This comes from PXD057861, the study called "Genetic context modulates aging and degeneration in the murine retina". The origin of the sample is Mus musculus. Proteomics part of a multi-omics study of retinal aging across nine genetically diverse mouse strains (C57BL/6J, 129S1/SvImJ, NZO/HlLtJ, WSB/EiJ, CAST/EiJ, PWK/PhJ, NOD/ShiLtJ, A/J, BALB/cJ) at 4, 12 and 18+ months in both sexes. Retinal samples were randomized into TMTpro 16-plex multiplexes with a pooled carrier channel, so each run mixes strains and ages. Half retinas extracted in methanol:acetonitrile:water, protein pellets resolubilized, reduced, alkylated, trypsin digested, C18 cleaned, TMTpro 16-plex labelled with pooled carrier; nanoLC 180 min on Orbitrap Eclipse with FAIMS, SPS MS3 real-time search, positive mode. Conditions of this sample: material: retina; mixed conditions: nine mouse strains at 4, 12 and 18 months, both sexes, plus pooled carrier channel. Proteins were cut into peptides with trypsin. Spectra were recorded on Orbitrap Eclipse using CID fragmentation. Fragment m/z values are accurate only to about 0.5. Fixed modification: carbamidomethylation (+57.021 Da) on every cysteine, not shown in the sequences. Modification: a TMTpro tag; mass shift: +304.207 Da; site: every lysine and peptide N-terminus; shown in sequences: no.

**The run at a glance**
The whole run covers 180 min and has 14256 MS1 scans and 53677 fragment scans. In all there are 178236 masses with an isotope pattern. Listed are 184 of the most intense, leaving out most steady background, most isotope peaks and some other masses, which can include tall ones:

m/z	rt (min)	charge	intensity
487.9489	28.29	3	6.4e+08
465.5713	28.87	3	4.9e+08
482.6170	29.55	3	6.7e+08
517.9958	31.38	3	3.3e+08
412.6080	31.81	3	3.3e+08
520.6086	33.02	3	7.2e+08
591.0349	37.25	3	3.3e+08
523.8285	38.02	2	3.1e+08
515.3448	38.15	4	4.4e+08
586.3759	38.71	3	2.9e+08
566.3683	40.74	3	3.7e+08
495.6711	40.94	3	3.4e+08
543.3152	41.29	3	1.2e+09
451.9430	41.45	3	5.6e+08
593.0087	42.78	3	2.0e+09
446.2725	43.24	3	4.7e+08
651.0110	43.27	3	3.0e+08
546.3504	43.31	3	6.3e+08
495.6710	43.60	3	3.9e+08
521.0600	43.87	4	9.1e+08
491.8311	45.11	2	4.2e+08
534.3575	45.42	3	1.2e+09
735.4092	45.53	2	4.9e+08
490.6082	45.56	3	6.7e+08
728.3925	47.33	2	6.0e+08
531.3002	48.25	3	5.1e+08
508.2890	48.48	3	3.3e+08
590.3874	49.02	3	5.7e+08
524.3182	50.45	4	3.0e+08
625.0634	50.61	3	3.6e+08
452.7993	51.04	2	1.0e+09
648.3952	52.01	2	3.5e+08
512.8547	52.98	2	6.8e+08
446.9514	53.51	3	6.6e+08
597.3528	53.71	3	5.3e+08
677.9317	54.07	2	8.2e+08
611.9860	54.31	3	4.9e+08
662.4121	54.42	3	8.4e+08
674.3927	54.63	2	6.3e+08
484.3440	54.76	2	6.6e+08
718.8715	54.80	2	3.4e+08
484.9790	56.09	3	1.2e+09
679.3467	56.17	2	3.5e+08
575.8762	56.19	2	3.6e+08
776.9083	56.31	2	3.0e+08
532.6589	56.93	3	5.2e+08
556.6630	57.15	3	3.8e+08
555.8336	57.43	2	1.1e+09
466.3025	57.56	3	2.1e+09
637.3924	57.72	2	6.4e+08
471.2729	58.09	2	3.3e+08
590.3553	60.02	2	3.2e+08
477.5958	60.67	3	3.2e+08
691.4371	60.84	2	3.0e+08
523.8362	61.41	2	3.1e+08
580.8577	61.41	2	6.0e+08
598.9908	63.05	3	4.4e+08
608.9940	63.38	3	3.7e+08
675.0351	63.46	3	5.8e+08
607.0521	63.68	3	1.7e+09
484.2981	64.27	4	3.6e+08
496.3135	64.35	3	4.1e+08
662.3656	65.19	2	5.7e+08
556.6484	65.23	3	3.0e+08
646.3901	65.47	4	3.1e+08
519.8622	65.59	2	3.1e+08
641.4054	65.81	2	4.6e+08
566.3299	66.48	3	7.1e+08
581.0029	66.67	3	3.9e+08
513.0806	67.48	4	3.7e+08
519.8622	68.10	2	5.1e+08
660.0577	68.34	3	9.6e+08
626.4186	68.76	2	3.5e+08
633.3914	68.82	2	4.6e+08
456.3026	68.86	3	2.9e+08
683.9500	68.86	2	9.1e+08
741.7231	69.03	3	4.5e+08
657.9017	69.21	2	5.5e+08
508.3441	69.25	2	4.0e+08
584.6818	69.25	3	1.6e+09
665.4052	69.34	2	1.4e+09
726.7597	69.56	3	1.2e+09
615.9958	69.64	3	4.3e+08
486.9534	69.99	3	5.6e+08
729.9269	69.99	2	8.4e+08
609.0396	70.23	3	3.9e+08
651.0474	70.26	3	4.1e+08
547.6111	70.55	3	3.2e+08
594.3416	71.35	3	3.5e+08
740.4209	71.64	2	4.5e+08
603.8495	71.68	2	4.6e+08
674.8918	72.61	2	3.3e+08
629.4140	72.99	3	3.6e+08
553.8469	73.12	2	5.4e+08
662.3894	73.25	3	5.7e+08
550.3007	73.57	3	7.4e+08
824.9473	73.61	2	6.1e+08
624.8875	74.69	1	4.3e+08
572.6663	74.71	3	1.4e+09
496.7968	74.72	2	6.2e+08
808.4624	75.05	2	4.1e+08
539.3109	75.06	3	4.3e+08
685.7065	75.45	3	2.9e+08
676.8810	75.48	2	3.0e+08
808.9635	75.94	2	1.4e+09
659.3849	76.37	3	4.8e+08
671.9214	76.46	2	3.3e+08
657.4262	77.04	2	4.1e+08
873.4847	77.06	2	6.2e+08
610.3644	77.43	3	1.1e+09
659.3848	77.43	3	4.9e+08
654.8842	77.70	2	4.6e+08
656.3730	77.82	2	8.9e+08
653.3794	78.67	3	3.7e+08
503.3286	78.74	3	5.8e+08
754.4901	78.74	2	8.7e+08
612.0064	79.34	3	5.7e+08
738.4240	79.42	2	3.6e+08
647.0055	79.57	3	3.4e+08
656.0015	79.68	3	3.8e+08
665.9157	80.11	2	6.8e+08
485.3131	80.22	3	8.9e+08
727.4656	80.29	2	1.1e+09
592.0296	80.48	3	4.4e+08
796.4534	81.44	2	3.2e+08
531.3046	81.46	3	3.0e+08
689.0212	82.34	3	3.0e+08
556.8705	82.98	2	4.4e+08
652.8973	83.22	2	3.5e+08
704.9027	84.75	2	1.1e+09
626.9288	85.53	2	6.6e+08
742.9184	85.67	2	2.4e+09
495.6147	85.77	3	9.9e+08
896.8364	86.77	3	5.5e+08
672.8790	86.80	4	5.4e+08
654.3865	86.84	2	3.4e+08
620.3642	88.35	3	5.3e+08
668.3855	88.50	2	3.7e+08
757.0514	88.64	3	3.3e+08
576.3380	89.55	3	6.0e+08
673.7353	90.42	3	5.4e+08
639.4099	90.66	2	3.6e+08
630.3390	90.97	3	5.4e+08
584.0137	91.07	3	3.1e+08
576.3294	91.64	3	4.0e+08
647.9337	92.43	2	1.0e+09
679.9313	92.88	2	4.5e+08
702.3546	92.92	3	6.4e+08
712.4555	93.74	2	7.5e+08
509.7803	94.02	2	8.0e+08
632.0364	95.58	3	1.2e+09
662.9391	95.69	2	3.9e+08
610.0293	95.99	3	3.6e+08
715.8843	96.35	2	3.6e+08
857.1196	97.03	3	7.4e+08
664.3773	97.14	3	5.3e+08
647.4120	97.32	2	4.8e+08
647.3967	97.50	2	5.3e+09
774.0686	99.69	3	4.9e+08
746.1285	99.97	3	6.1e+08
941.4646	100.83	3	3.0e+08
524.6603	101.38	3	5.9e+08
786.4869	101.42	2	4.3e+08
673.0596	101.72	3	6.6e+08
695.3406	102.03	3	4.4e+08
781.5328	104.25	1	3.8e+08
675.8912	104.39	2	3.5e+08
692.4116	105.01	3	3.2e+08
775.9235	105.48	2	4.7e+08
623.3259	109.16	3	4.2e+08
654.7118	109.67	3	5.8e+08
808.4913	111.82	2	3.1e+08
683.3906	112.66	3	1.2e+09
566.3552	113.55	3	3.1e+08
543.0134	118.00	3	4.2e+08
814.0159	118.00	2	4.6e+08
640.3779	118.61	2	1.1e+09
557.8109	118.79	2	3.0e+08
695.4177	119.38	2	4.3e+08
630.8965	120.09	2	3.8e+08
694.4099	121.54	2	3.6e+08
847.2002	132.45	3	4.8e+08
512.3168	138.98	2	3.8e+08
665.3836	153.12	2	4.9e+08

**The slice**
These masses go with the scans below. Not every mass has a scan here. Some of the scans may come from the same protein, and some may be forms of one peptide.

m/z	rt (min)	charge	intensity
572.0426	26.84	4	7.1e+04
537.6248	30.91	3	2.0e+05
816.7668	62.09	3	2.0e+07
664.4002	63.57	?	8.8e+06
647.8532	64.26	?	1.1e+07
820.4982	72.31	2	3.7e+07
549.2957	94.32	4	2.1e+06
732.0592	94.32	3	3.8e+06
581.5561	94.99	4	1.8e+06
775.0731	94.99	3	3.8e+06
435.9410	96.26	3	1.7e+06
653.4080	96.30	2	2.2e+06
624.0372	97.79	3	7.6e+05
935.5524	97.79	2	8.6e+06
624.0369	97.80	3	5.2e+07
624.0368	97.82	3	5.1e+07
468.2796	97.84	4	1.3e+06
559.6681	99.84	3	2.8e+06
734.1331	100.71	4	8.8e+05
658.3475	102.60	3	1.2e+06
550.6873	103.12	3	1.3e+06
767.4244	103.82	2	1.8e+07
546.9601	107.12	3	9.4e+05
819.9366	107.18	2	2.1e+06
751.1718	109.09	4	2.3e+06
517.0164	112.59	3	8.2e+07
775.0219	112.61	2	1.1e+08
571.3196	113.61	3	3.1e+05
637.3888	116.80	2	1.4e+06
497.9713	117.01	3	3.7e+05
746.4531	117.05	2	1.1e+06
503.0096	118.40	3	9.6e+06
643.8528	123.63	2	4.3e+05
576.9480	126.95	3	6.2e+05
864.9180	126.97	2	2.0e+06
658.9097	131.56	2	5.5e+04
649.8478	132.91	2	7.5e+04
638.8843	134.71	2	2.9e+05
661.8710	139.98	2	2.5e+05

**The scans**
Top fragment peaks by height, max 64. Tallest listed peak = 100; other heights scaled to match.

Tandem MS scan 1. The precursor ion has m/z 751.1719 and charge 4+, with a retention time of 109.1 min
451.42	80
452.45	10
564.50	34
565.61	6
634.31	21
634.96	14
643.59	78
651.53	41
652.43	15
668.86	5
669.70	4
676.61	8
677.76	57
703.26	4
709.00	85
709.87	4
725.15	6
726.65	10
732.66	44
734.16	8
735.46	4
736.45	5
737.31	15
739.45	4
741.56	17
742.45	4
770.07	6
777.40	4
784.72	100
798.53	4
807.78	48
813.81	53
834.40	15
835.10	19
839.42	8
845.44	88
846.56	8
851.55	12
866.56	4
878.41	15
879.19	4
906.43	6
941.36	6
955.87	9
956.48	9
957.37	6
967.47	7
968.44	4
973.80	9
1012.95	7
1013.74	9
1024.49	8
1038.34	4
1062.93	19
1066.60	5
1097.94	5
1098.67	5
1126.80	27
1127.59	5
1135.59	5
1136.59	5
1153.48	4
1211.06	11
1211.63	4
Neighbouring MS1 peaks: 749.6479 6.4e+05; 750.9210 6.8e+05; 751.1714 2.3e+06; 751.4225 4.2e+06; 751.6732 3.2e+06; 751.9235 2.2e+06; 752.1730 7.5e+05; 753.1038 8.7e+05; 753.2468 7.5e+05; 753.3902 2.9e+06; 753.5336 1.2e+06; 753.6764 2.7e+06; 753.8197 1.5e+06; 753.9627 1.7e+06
Interpreted peaks:
451.42 y1
564.50 y2
651.53 y3
807.78 y5
643.59 b10++
741.56 b12++
834.40 b13++
878.41 b14++
956.48 b16++
1062.93 b18++
1126.80 b20++
452.45 y1 isotope
565.61 y2 isotope
652.43 y3 isotope
Best hit: VLGEHGDSSVPVWSGVNVAGVSLK
Confidence in the match: 0.99

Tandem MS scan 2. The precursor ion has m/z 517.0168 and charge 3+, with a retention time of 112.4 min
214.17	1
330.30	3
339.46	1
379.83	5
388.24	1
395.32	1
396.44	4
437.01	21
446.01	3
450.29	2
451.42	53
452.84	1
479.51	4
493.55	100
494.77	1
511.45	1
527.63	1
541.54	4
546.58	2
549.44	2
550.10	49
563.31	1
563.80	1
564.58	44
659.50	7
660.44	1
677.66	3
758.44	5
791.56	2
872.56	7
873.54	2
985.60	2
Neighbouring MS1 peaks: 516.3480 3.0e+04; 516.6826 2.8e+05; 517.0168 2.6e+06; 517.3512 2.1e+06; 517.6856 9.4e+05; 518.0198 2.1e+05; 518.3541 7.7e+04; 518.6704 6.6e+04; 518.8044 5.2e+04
Interpreted peaks:
451.42 y1
564.58 y2
677.66 y3
791.56 y4
396.44 y4++
446.01 y5++
758.44 b4
379.83 b4++
872.56 b5
437.01 b5++
985.60 b6
493.55 b6++
550.10 b7++
873.54 b5 isotope
Best hit: QLIVNLLK
Confidence in the match: 0.99

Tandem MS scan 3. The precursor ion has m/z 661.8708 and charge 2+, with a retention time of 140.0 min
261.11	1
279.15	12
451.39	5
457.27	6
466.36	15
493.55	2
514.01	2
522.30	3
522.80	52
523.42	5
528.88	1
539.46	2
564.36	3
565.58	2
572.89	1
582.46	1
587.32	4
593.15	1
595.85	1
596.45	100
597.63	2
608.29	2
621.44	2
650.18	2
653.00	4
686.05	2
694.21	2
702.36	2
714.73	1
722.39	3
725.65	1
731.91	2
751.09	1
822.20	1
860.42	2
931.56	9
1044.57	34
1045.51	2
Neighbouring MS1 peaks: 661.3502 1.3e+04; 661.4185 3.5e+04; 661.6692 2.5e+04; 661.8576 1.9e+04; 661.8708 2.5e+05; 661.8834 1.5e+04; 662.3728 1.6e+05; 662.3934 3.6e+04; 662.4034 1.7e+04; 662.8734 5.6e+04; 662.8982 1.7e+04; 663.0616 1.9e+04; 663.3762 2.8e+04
Interpreted peaks:
279.15 y2
564.36 y5
1044.57 b7
522.30 b2-NH3
931.56 y8 or b6
653.00 prec-H2O++
1045.51 b7 isotope
Best hit: SFYGTALFL
Confidence in the match: 0.98

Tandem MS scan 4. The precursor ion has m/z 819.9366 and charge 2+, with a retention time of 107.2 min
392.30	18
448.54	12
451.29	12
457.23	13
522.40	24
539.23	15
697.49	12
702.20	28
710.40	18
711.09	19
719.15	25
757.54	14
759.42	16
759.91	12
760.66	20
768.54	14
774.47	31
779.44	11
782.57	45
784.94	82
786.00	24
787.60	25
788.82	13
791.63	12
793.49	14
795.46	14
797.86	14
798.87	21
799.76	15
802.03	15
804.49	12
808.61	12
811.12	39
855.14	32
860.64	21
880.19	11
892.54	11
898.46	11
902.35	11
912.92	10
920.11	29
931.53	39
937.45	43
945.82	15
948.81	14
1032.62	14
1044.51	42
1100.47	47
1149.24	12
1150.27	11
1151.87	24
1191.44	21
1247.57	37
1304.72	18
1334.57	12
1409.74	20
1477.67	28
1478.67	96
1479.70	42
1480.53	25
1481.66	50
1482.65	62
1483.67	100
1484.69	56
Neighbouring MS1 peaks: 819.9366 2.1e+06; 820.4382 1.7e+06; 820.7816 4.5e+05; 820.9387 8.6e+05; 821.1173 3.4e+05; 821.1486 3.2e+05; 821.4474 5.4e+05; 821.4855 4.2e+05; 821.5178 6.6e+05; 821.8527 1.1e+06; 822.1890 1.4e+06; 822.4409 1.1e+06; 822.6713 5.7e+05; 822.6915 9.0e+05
Interpreted peaks:
779.44 y6
937.45 y8
1100.47 y9
1247.57 y10
392.30 b1
539.23 b2
702.20 b3
759.42 b4
931.53 b6
1044.51 b7
1191.44 b8
1304.72 b9
811.12 prec-H2O++
Best hit: SFYGTALFLCR
Confidence in the match: 0.99

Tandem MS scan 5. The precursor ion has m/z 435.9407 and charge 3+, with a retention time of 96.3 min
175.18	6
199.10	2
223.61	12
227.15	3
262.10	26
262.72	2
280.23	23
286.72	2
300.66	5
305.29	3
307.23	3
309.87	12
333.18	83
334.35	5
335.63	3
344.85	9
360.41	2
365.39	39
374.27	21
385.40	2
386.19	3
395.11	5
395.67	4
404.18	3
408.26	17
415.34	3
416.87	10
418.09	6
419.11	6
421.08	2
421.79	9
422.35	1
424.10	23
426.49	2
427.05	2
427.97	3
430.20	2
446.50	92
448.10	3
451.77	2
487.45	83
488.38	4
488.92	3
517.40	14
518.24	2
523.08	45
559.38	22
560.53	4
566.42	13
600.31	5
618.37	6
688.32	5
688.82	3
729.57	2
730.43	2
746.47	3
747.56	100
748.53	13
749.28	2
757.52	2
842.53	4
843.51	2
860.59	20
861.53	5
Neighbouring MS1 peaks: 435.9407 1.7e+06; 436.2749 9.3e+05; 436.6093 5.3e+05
Interpreted peaks:
175.18 y1
262.10 y2
333.18 y3
446.50 y4
223.61 y4++
559.38 y5
280.23 y5++
344.85 y6++
517.40 b2
618.37 b3
309.87 b3++
747.56 b4
374.27 b4++
860.59 b5
487.45 b6++
523.08 b7++
566.42 b8++
365.39 b4-H2O++
842.53 b5-H2O
421.79 b5-H2O++
518.24 b2 isotope
560.53 y5 isotope
748.53 b4 isotope
843.51 b5-H2O isotope
861.53 b5 isotope
Best hit: VLTEIIASR
Confidence in the match: 0.99

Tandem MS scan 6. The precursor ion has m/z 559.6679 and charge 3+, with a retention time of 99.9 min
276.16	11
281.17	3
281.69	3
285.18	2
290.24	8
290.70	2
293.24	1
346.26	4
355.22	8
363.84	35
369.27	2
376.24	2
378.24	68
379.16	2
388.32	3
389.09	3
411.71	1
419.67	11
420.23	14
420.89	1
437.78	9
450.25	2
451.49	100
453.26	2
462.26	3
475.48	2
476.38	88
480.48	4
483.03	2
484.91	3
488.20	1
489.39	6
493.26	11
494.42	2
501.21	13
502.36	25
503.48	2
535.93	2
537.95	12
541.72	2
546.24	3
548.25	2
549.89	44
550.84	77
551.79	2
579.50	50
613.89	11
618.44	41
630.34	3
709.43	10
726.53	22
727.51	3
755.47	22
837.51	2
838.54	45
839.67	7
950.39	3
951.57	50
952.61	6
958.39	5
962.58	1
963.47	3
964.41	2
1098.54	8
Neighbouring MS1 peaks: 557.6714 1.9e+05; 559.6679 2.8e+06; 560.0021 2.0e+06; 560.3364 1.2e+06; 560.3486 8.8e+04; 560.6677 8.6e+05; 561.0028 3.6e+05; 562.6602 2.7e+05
Interpreted peaks:
451.49 y1
579.50 y2
290.24 y2++
726.53 y3
363.84 y3++
484.91 y5++
709.43 b3
838.54 b4
419.67 b4++
951.57 b5
476.38 b5++
1098.54 b6
549.89 b6++
613.89 b7++ or y7-H2O++
727.51 y3 isotope
952.61 b5 isotope
Best hit: QIYEIFQK
Confidence in the match: 0.99

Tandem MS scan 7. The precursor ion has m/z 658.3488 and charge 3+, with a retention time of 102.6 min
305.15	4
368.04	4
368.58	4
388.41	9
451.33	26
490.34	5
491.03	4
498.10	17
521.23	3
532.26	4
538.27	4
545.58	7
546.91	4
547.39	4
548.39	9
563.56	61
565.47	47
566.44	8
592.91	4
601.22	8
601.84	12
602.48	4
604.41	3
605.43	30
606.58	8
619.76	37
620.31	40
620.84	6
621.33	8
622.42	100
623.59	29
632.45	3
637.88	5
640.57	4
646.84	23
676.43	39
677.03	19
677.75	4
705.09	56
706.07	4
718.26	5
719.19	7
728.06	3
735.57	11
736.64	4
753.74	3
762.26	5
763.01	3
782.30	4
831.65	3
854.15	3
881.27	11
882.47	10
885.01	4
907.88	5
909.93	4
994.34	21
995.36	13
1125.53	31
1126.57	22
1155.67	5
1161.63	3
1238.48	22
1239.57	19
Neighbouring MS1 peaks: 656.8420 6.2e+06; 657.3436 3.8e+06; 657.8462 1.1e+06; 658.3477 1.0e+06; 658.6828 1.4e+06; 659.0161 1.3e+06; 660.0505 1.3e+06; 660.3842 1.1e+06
Interpreted peaks:
490.34 y8++
705.09 y12++
565.47 b2
622.42 b3
994.34 b6
498.10 b6++
619.76 b8++
547.39 b2-H2O
604.41 b3-H2O
605.43 y5-H2O or b3-NH3
566.44 b2 isotope
995.36 b6 isotope
Best hit: FLGDEQDQITFVTR
Confidence in the match: 0.75

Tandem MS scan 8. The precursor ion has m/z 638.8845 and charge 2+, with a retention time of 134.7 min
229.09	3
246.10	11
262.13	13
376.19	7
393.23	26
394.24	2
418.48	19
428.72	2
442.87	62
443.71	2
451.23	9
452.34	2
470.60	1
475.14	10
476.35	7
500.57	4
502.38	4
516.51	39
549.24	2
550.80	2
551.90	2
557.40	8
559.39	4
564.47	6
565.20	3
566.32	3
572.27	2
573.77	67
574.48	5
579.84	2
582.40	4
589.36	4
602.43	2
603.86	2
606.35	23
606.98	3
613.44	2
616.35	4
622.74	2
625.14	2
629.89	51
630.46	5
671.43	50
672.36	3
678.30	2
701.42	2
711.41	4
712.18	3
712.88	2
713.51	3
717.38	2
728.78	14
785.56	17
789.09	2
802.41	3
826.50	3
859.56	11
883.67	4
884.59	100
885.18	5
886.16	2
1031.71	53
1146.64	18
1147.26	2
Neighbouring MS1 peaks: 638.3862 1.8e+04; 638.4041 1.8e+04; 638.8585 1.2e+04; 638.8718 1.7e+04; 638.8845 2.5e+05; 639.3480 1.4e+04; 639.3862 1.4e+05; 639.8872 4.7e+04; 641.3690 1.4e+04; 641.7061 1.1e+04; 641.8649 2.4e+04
Interpreted peaks:
246.10 y2
393.23 y3
606.35 y6
802.41 y8
859.56 y9
418.48 b1
671.43 b4
785.56 b6
884.59 b7
1031.71 b8
229.09 y2-NH3
376.19 y3-NH3
589.36 y6-NH3
629.89 prec-H2O++
394.24 y3 isotope
672.36 b4 isotope
Best hit: LGPVGGVFNL
Confidence in the match: 0.99

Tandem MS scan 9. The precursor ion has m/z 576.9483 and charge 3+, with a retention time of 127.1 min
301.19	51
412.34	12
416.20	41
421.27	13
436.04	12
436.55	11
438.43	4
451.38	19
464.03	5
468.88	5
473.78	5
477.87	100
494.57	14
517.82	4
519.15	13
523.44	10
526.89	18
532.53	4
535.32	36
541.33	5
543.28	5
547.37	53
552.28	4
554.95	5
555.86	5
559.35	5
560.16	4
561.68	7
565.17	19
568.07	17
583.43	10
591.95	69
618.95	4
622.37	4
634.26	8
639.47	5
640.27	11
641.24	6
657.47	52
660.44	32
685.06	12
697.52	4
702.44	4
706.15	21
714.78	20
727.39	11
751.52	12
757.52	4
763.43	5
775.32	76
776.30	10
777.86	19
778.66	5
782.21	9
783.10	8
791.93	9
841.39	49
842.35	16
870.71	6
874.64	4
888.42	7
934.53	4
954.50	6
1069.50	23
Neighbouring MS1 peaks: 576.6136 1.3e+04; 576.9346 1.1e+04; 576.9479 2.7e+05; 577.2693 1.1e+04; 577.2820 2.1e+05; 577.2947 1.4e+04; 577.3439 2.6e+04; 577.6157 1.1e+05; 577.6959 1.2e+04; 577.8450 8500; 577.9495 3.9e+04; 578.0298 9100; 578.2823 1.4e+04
Interpreted peaks:
301.19 y3
416.20 y4
547.37 y5
660.44 y6
775.32 y7
888.42 y8
640.27 b3
727.39 b4
841.39 b5
421.27 b5++
954.50 b6
477.87 b6++
1069.50 b7
535.32 b7++
591.95 b8++
657.47 b9++
714.78 b10++
763.43 b11++
791.93 b12++
622.37 b3-H2O
468.88 b6-H2O++
641.24 b3 isotope
776.30 y7 isotope
842.35 b5 isotope
Best hit: MFGSNLDLMDPGQ
Confidence in the match: 0.99

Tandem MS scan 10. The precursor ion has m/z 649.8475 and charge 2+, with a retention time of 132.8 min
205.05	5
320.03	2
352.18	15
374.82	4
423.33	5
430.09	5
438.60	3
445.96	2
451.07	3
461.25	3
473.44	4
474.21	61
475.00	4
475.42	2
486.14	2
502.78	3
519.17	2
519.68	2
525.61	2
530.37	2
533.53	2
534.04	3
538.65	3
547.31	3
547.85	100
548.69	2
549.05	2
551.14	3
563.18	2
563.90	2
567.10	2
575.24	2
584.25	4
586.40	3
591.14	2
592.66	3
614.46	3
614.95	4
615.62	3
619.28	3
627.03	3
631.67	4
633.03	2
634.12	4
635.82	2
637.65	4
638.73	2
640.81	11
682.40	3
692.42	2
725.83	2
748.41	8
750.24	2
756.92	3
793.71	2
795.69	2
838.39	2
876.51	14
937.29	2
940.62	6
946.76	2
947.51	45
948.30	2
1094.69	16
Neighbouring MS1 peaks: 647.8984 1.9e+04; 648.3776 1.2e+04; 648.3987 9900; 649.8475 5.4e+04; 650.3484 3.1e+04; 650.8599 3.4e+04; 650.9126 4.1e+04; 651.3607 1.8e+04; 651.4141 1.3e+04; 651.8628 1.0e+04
Interpreted peaks:
205.05 y1
352.18 y2
423.33 y3
838.39 y6
461.25 b2
748.41 b4
876.51 b5
947.51 b6
1094.69 b7
640.81 prec-H2O++
Best hit: GVWTQAFW
Confidence in the match: 0.99

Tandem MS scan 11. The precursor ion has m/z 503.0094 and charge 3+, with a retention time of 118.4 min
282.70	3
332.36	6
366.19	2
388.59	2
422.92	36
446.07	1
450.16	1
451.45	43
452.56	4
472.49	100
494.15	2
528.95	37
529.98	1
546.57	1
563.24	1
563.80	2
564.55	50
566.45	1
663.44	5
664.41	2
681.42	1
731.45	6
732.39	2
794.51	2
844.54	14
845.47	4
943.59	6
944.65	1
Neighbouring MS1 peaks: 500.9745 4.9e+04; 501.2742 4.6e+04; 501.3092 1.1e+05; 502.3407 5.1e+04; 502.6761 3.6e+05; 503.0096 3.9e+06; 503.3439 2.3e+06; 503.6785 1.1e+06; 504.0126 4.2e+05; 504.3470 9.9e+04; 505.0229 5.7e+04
Interpreted peaks:
451.45 y1
564.55 y2
282.70 y2++
663.44 y3
332.36 y3++
388.59 y4++
731.45 b4
844.54 b5
422.92 b5++
943.59 b6
472.49 b6++
528.95 b7++
452.56 y1 isotope
664.41 y3 isotope
732.39 b4 isotope
845.47 b5 isotope
944.65 b6 isotope
Best hit: VVDLLVIK
Confidence in the match: 0.80
Runners-up: VLVDLVLK (0.05)
More than one peptide fits the precursor and some of the fragments.

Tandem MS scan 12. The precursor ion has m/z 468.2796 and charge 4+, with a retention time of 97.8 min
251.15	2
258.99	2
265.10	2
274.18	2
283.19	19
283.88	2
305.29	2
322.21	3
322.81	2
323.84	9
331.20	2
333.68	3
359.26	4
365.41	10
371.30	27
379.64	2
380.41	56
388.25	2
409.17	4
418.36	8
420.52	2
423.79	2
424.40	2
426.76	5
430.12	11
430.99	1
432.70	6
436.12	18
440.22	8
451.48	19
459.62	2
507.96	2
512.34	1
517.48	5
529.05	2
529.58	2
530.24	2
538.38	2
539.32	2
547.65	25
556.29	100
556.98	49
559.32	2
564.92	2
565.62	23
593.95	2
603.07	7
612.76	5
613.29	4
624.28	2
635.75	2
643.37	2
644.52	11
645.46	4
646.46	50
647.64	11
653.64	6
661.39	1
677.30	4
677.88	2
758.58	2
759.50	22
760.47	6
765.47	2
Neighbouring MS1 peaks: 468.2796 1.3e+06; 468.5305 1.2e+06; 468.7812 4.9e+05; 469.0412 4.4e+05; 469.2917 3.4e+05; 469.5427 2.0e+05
Interpreted peaks:
451.48 y1
565.62 y2
283.19 y2++
507.96 y6++
556.29 y7++
418.36 b1
517.48 b2
646.46 b3
323.84 b3++
759.50 b4
380.41 b4++
644.52 b9-H2O++
647.64 b3 isotope
760.47 b4 isotope
Best hit: IVEIPFNSTNK
Confidence in the match: 0.99

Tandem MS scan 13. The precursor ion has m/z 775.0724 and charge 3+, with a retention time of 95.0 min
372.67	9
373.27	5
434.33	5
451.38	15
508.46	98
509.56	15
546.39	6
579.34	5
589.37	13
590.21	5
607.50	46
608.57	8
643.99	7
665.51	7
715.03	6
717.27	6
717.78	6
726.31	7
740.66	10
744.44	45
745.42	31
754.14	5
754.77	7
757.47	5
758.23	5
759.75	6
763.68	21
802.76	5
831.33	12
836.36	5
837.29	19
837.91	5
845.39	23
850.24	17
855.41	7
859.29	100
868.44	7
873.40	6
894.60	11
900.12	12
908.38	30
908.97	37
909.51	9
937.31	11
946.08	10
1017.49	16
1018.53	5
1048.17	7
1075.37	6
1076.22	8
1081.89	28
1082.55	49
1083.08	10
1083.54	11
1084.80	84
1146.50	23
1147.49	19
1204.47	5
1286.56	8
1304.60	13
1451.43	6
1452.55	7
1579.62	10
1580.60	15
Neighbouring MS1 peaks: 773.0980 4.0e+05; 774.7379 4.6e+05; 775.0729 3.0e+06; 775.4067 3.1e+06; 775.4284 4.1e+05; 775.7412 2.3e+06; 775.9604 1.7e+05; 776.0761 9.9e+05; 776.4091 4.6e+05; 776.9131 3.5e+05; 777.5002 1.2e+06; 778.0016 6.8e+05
Interpreted peaks:
451.38 y1
508.46 y2
607.50 y3
831.33 b4
1017.49 b5
1146.50 b6
1304.60 b8
859.29 b11++
908.38 b12++
937.31 b13++
579.34 b2-H2O
1286.56 b8-H2O
643.99 b8-H2O++
717.27 b9-H2O++
372.67 y4++ or b3++
589.37 y8++ or y3-H2O
744.44 y4 or b3
850.24 b11-H2O++ or b11-NH3++
1579.62 b10 or y11
509.56 y2 isotope
608.57 y3 isotope
1018.53 b5 isotope
1147.49 b6 isotope
Best hit: EYFSWEGTFQHVGK
Confidence in the match: 0.99

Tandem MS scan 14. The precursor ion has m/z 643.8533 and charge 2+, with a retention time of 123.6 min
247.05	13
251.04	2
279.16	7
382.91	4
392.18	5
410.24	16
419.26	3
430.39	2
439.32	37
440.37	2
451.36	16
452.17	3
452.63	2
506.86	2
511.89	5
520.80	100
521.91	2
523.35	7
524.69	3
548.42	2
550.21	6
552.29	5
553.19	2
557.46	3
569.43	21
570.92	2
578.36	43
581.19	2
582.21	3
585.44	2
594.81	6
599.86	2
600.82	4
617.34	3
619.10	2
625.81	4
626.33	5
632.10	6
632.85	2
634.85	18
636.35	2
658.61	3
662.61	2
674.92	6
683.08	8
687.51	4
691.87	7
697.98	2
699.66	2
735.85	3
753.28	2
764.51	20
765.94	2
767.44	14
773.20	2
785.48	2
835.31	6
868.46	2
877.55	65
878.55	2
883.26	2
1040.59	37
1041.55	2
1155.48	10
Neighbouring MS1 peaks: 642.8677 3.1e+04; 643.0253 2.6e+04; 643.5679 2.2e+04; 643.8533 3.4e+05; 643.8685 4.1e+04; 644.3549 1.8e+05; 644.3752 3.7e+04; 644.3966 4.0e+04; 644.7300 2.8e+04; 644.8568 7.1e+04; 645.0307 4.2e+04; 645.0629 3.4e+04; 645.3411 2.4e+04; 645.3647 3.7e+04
Interpreted peaks:
247.05 y2
410.24 y3
523.35 y4
767.44 y6
868.46 y7
419.26 b1
617.34 b3
764.51 b4
877.55 b5
1040.59 b6
1155.48 b7
392.18 y3-H2O
634.85 prec-H2O++
878.55 b5 isotope
1041.55 b6 isotope
Best hit: NTPFLYDL
Confidence in the match: 0.99

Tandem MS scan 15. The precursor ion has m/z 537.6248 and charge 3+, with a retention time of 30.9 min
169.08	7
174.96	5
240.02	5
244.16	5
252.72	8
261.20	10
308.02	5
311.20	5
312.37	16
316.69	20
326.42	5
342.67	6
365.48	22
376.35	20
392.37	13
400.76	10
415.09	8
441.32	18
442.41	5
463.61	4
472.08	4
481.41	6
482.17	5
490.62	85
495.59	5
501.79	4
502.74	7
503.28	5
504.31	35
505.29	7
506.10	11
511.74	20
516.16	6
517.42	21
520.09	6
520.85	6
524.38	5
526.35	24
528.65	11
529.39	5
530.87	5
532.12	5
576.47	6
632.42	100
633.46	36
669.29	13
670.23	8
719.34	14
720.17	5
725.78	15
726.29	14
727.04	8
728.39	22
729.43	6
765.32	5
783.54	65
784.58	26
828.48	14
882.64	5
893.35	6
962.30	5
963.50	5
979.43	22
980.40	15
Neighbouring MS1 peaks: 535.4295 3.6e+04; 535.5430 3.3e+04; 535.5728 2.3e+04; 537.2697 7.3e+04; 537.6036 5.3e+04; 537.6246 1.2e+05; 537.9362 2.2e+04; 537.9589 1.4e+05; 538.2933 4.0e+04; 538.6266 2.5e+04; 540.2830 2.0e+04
Interpreted peaks:
312.37 y2
441.32 y3
669.29 y5
783.54 y6
392.37 y6++
882.64 y7
979.43 y8
490.62 y8++
376.35 b1
504.31 b2
252.72 b2++
632.42 b3
365.48 b4++
828.48 b5
719.34 b10++
442.41 y3 isotope
505.29 b2 isotope
633.46 b3 isotope
784.58 y6 isotope
980.40 y8 isotope
Best hit: AQQPVNEVEHR
Confidence in the match: 0.99

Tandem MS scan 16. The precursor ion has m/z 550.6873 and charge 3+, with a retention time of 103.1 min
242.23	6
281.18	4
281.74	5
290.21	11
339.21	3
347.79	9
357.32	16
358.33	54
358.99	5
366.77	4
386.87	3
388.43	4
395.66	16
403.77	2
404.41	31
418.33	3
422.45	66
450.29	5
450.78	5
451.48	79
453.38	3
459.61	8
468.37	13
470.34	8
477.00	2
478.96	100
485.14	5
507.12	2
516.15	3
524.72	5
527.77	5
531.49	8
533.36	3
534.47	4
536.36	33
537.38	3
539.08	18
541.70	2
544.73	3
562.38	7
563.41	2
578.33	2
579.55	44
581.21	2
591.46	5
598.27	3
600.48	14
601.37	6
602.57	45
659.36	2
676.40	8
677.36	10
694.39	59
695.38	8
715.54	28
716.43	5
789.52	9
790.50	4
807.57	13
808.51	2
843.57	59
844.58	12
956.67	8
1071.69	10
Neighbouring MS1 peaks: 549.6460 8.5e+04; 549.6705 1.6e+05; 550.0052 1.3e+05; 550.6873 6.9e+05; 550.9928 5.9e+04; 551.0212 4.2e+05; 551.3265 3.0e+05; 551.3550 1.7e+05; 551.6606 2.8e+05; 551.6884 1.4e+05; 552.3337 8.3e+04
Interpreted peaks:
451.48 y1
579.55 y2
290.21 y2++
694.39 y3
347.79 y3++
807.57 y4
404.41 y4++
468.37 y5++
418.33 b1
531.49 b2
602.57 b3
715.54 b4
358.33 b4++
843.57 b5
422.45 b5++
956.67 b6
478.96 b6++
1071.69 b7
536.36 b7++
600.48 b8++
562.38 y2-NH3
676.40 y3-H2O
677.36 y3-NH3
789.52 y4-H2O
563.41 y2-NH3 isotope
695.38 y3 isotope
716.43 b4 isotope
790.50 y4-H2O isotope
808.51 y4 isotope
844.58 b5 isotope
Best hit: LLALQLDQK
Confidence in the match: 0.99

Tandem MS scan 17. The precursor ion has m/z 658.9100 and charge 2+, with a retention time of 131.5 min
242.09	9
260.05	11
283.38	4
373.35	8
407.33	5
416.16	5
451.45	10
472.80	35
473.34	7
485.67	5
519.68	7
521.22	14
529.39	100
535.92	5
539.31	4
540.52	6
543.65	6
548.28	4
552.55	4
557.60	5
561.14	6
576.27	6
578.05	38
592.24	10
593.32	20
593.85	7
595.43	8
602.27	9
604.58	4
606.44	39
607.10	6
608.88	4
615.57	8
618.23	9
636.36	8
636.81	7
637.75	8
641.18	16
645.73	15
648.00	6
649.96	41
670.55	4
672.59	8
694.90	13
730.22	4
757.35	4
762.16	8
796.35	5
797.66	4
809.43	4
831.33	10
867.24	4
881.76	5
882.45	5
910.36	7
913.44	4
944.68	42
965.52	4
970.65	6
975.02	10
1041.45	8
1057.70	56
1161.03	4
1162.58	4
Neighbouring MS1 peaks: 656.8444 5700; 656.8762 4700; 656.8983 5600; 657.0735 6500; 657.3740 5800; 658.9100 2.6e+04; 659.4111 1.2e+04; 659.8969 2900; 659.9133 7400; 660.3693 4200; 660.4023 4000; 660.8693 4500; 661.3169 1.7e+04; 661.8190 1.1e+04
Interpreted peaks:
260.05 y2
373.35 y3
672.59 y6
645.73 b3
831.33 b5
944.68 b6
1057.70 b7
242.09 y2-H2O
757.35 b4-NH3
649.96 prec-H2O++
Best hit: VLQEGLLQL
Confidence in the match: 0.99

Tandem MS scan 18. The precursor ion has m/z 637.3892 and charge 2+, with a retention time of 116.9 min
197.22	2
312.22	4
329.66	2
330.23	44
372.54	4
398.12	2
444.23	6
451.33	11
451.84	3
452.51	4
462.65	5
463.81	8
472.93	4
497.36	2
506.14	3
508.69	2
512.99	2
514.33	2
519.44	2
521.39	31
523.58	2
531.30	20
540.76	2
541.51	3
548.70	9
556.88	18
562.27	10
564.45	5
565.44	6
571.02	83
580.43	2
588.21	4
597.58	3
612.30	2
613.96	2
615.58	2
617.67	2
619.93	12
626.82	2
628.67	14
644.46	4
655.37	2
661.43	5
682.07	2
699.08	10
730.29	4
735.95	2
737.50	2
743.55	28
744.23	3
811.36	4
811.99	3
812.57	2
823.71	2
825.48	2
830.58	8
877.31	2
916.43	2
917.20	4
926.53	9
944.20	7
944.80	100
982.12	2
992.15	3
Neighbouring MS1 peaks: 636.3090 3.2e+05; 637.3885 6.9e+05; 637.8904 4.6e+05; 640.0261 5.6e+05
Interpreted peaks:
330.23 y3
444.23 y4
531.30 y5
644.46 b3
743.55 b4
830.58 b5
944.80 b6
312.22 y3-H2O
612.30 y6-H2O
926.53 b6-H2O
628.67 prec-H2O++
Best hit: LLIVSNPVD
Confidence in the match: 0.99

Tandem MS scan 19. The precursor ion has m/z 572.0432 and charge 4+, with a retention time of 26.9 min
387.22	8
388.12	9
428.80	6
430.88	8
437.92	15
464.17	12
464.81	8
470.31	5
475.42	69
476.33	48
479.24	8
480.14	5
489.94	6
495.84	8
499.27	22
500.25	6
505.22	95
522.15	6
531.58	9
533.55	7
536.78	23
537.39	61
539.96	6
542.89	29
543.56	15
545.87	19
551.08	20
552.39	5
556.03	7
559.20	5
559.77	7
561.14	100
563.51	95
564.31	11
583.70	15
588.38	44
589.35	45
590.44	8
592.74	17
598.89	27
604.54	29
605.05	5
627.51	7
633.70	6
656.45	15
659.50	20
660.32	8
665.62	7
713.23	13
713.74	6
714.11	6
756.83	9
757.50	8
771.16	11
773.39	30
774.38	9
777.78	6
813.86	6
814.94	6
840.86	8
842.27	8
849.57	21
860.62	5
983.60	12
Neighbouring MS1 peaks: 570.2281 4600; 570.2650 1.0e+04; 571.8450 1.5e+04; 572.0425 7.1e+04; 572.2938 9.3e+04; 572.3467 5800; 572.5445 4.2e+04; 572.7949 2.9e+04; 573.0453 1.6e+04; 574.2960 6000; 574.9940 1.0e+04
Interpreted peaks:
388.12 y3
475.42 y4
588.38 y5
659.50 y6
773.39 y7
860.62 y8
561.14 y16+++
656.45 b9++
756.83 b11++
505.22 b11+++
849.57 b13++
604.54 b14+++
660.32 y6 isotope
774.38 y7 isotope
Best hit: HYNHAAANQNSNAISNVR
Confidence in the match: 0.99

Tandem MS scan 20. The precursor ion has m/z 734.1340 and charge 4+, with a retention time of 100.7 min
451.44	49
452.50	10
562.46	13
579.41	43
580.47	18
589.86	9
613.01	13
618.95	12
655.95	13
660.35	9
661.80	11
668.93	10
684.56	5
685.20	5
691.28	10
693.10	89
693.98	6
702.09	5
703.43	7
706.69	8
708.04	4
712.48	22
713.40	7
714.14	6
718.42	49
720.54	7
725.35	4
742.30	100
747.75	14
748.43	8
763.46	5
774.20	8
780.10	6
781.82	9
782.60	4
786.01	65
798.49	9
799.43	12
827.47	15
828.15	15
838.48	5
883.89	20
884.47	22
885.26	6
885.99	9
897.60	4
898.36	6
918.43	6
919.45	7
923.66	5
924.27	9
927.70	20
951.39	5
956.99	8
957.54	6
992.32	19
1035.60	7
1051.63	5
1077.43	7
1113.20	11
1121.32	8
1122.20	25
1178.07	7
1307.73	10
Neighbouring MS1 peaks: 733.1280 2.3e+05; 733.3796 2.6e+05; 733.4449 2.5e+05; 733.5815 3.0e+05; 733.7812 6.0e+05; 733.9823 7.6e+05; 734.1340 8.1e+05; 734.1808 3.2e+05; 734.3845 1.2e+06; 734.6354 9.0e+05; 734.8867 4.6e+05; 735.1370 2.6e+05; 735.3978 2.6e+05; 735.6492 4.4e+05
Interpreted peaks:
451.44 y1
579.41 y2
763.46 y4
799.43 b4
747.75 b10++
827.47 b11++
883.89 b12++
927.70 b13++
992.32 b14++
1035.60 b15++
1178.07 b18++
562.46 y2-NH3
452.50 y1 isotope
580.47 y2 isotope
Best hit: FVFTPHMEAECLSESTALQK
Confidence in the match: 0.95

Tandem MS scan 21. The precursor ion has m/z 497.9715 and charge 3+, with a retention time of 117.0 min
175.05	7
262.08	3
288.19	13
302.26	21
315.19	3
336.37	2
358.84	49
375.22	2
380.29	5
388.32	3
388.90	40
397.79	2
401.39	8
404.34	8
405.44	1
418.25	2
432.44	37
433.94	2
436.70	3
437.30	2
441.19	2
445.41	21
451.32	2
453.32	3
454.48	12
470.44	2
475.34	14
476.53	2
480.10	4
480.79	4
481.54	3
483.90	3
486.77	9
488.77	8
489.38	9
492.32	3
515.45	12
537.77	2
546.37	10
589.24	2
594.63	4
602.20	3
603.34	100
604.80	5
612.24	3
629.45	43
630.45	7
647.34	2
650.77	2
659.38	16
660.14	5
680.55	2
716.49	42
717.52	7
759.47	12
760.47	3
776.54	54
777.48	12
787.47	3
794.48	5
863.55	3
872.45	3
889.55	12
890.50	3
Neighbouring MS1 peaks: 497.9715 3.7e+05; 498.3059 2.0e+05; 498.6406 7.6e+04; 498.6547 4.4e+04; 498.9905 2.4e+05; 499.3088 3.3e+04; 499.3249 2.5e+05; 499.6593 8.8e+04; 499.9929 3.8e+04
Interpreted peaks:
288.19 y2
401.39 y3
515.45 y4
629.45 y5
315.19 y5++
776.54 y6
388.90 y6++
889.55 y7
445.41 y7++
404.34 b1
475.34 b2
302.26 b3++
716.49 b4
358.84 b4++
863.55 b5
432.44 b5++
489.38 b6++
546.37 b7++
659.38 b9++
759.47 y6-NH3
603.34 b3 or b8++
405.44 b1 isotope
476.53 b2 isotope
630.45 y5 isotope
717.52 b4 isotope
760.47 y6-NH3 isotope
777.48 y6 isotope
890.50 y7 isotope
Best hit: VAQIFNNILR
Confidence in the match: 0.99

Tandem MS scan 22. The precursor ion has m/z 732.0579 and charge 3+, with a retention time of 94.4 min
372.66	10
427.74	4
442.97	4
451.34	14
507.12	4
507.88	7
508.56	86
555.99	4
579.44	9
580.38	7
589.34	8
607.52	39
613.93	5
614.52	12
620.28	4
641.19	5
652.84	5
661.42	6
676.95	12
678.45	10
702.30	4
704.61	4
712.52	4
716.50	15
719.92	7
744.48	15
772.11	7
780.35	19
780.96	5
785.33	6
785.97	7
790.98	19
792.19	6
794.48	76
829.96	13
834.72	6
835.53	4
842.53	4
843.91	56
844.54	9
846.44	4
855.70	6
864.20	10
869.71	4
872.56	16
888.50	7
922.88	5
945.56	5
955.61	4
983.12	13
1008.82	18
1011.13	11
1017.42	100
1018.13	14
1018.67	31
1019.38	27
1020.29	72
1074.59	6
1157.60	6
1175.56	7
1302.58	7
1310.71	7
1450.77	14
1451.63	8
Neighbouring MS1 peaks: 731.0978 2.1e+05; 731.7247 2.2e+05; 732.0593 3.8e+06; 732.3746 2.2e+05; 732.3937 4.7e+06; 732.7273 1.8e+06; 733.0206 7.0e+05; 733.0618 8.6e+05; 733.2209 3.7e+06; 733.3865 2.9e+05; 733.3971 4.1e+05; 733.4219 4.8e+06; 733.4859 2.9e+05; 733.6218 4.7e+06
Compared with scan 13, this peptide measures about 129.04 Da lighter. The peaks in common include scan 13's y1, y2 and y3. Shifted by that mass, divided by the ion's charge: scan 13's b4 to 702.30 (b3 here), b5 to 888.50 (b4 here), b6 to 1017.42 (b5 here), b8 to 1175.56 (b7 here), b11++ to 794.48 (b10++ here).
Interpreted peaks:
451.34 y1
508.56 y2
607.52 y3
744.48 y4
372.66 y4++
1019.38 y6
864.20 y12++
702.30 b3
888.50 b4
1017.42 b5
1074.59 b6
1175.56 b7
1450.77 b9
794.48 b10++
843.91 b11++
1157.60 b7-H2O
579.44 b7-H2O++
652.84 b8-H2O++
872.56 y5 or b12++
1451.63 b9 isotope
Best hit: YFSWEGTFQHVGK
Confidence in the match: 0.99

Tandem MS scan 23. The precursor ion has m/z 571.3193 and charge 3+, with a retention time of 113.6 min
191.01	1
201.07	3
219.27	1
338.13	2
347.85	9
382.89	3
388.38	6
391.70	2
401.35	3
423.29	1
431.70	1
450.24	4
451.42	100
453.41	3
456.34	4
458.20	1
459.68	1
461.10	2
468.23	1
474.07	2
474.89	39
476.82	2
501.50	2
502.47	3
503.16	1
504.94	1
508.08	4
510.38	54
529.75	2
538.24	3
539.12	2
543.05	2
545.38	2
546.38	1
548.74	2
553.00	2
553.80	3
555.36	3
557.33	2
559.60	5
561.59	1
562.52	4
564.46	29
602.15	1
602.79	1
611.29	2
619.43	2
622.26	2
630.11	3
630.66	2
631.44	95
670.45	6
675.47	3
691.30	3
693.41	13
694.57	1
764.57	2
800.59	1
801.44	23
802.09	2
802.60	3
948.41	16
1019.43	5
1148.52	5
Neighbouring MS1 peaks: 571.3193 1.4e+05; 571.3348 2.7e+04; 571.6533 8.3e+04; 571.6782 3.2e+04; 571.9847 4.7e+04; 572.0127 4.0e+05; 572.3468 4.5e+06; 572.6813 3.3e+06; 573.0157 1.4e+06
Interpreted peaks:
451.42 y1
564.46 y2
693.41 y3
764.57 y4
382.89 y4++
456.34 y5++
670.45 b3
801.44 b4
401.35 b4++
948.41 b5
474.89 b5++
1019.43 b6
510.38 b6++
1148.52 b7
631.44 b8++
675.47 y3-H2O
501.50 b6-H2O++
694.57 y3 isotope
Best hit: YAMMFAELK
Confidence in the match: 0.99

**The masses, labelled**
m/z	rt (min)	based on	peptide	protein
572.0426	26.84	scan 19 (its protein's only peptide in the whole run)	HYNHAAANQNSNAISNVR	Usp6nl (rests on one peptide)
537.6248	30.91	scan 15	AQQPVNEVEHR	Ndufs6
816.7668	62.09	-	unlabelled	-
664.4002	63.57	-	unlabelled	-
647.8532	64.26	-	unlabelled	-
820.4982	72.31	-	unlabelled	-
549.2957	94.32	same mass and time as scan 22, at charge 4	YFSWEGTFQHVGK	Eef1g
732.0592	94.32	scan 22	YFSWEGTFQHVGK	Eef1g
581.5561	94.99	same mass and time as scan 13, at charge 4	EYFSWEGTFQHVGK	Eef1g
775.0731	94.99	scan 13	EYFSWEGTFQHVGK	Eef1g
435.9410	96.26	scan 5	VLTEIIASR	Anxa5
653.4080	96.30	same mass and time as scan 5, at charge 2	VLTEIIASR	Anxa5
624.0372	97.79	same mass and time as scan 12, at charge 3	IVEIPFNSTNK	Atp1a1
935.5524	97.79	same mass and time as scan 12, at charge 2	IVEIPFNSTNK	Atp1a1
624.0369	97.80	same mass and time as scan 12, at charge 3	IVEIPFNSTNK	Atp1a1
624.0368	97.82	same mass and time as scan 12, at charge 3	IVEIPFNSTNK	Atp1a1
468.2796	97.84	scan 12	IVEIPFNSTNK	Atp1a1
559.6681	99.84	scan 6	QIYEIFQK	Eif4a2
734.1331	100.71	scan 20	FVFTPHMEAECLSESTALQK	Fasn
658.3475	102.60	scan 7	FLGDEQDQITFVTR (uncertain)	Huwe1, if the peptide is right
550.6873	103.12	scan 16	LLALQLDQK	Rdh5
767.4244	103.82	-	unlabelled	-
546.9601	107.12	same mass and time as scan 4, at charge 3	SFYGTALFLCR	Fasn
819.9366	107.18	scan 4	SFYGTALFLCR	Fasn
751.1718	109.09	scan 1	VLGEHGDSSVPVWSGVNVAGVSLK	Ldha
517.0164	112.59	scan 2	QLIVNLLK	Ldha
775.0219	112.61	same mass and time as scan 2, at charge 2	QLIVNLLK	Ldha
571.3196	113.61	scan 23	YAMMFAELK	Huwe1
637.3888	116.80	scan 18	LLIVSNPVD	Ldha
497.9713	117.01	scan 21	VAQIFNNILR	Cab39
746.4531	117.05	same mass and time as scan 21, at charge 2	VAQIFNNILR	Cab39
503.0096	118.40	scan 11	VVDLLVIK (uncertain)	Ndufa6, if the peptide is right
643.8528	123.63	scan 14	NTPFLYDL	Rbbp4 (or a close relative)
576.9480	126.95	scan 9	MFGSNLDLMDPGQ	Prkar2a
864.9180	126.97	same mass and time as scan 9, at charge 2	MFGSNLDLMDPGQ	Prkar2a
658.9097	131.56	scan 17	VLQEGLLQL	Huwe1
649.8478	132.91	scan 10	GVWTQAFW	Aqp4
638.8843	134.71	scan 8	LGPVGGVFNL	Fasn
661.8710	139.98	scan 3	SFYGTALFL	Fasn

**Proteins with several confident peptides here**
- Scans 1, 2 and 18: 3 peptides of L-lactate dehydrogenase A chain (Ldha, P06151). These scans cover residues 7-14, 133-141 and 189-212 of its 332 residues.
- Scans 3, 4, 8 and 20: 4 peptides of Fatty acid synthase (Fasn, P19096). These scans cover residues 1118-1137, 1388-1398 and 1955-1964 of its 2504 residues.
- Scans 13 and 22: 2 peptides of Elongation factor 1-gamma (Eef1g, Q9D8N0). These scans cover residues 415-428 of its 437 residues.
- Scans 17 and 23: 2 peptides of E3 ubiquitin-protein ligase HUWE1 (Huwe1, Q7TMY8). These scans cover residues 840-848 and 1791-1799 of its 4377 residues. Scan 7 may belong here too.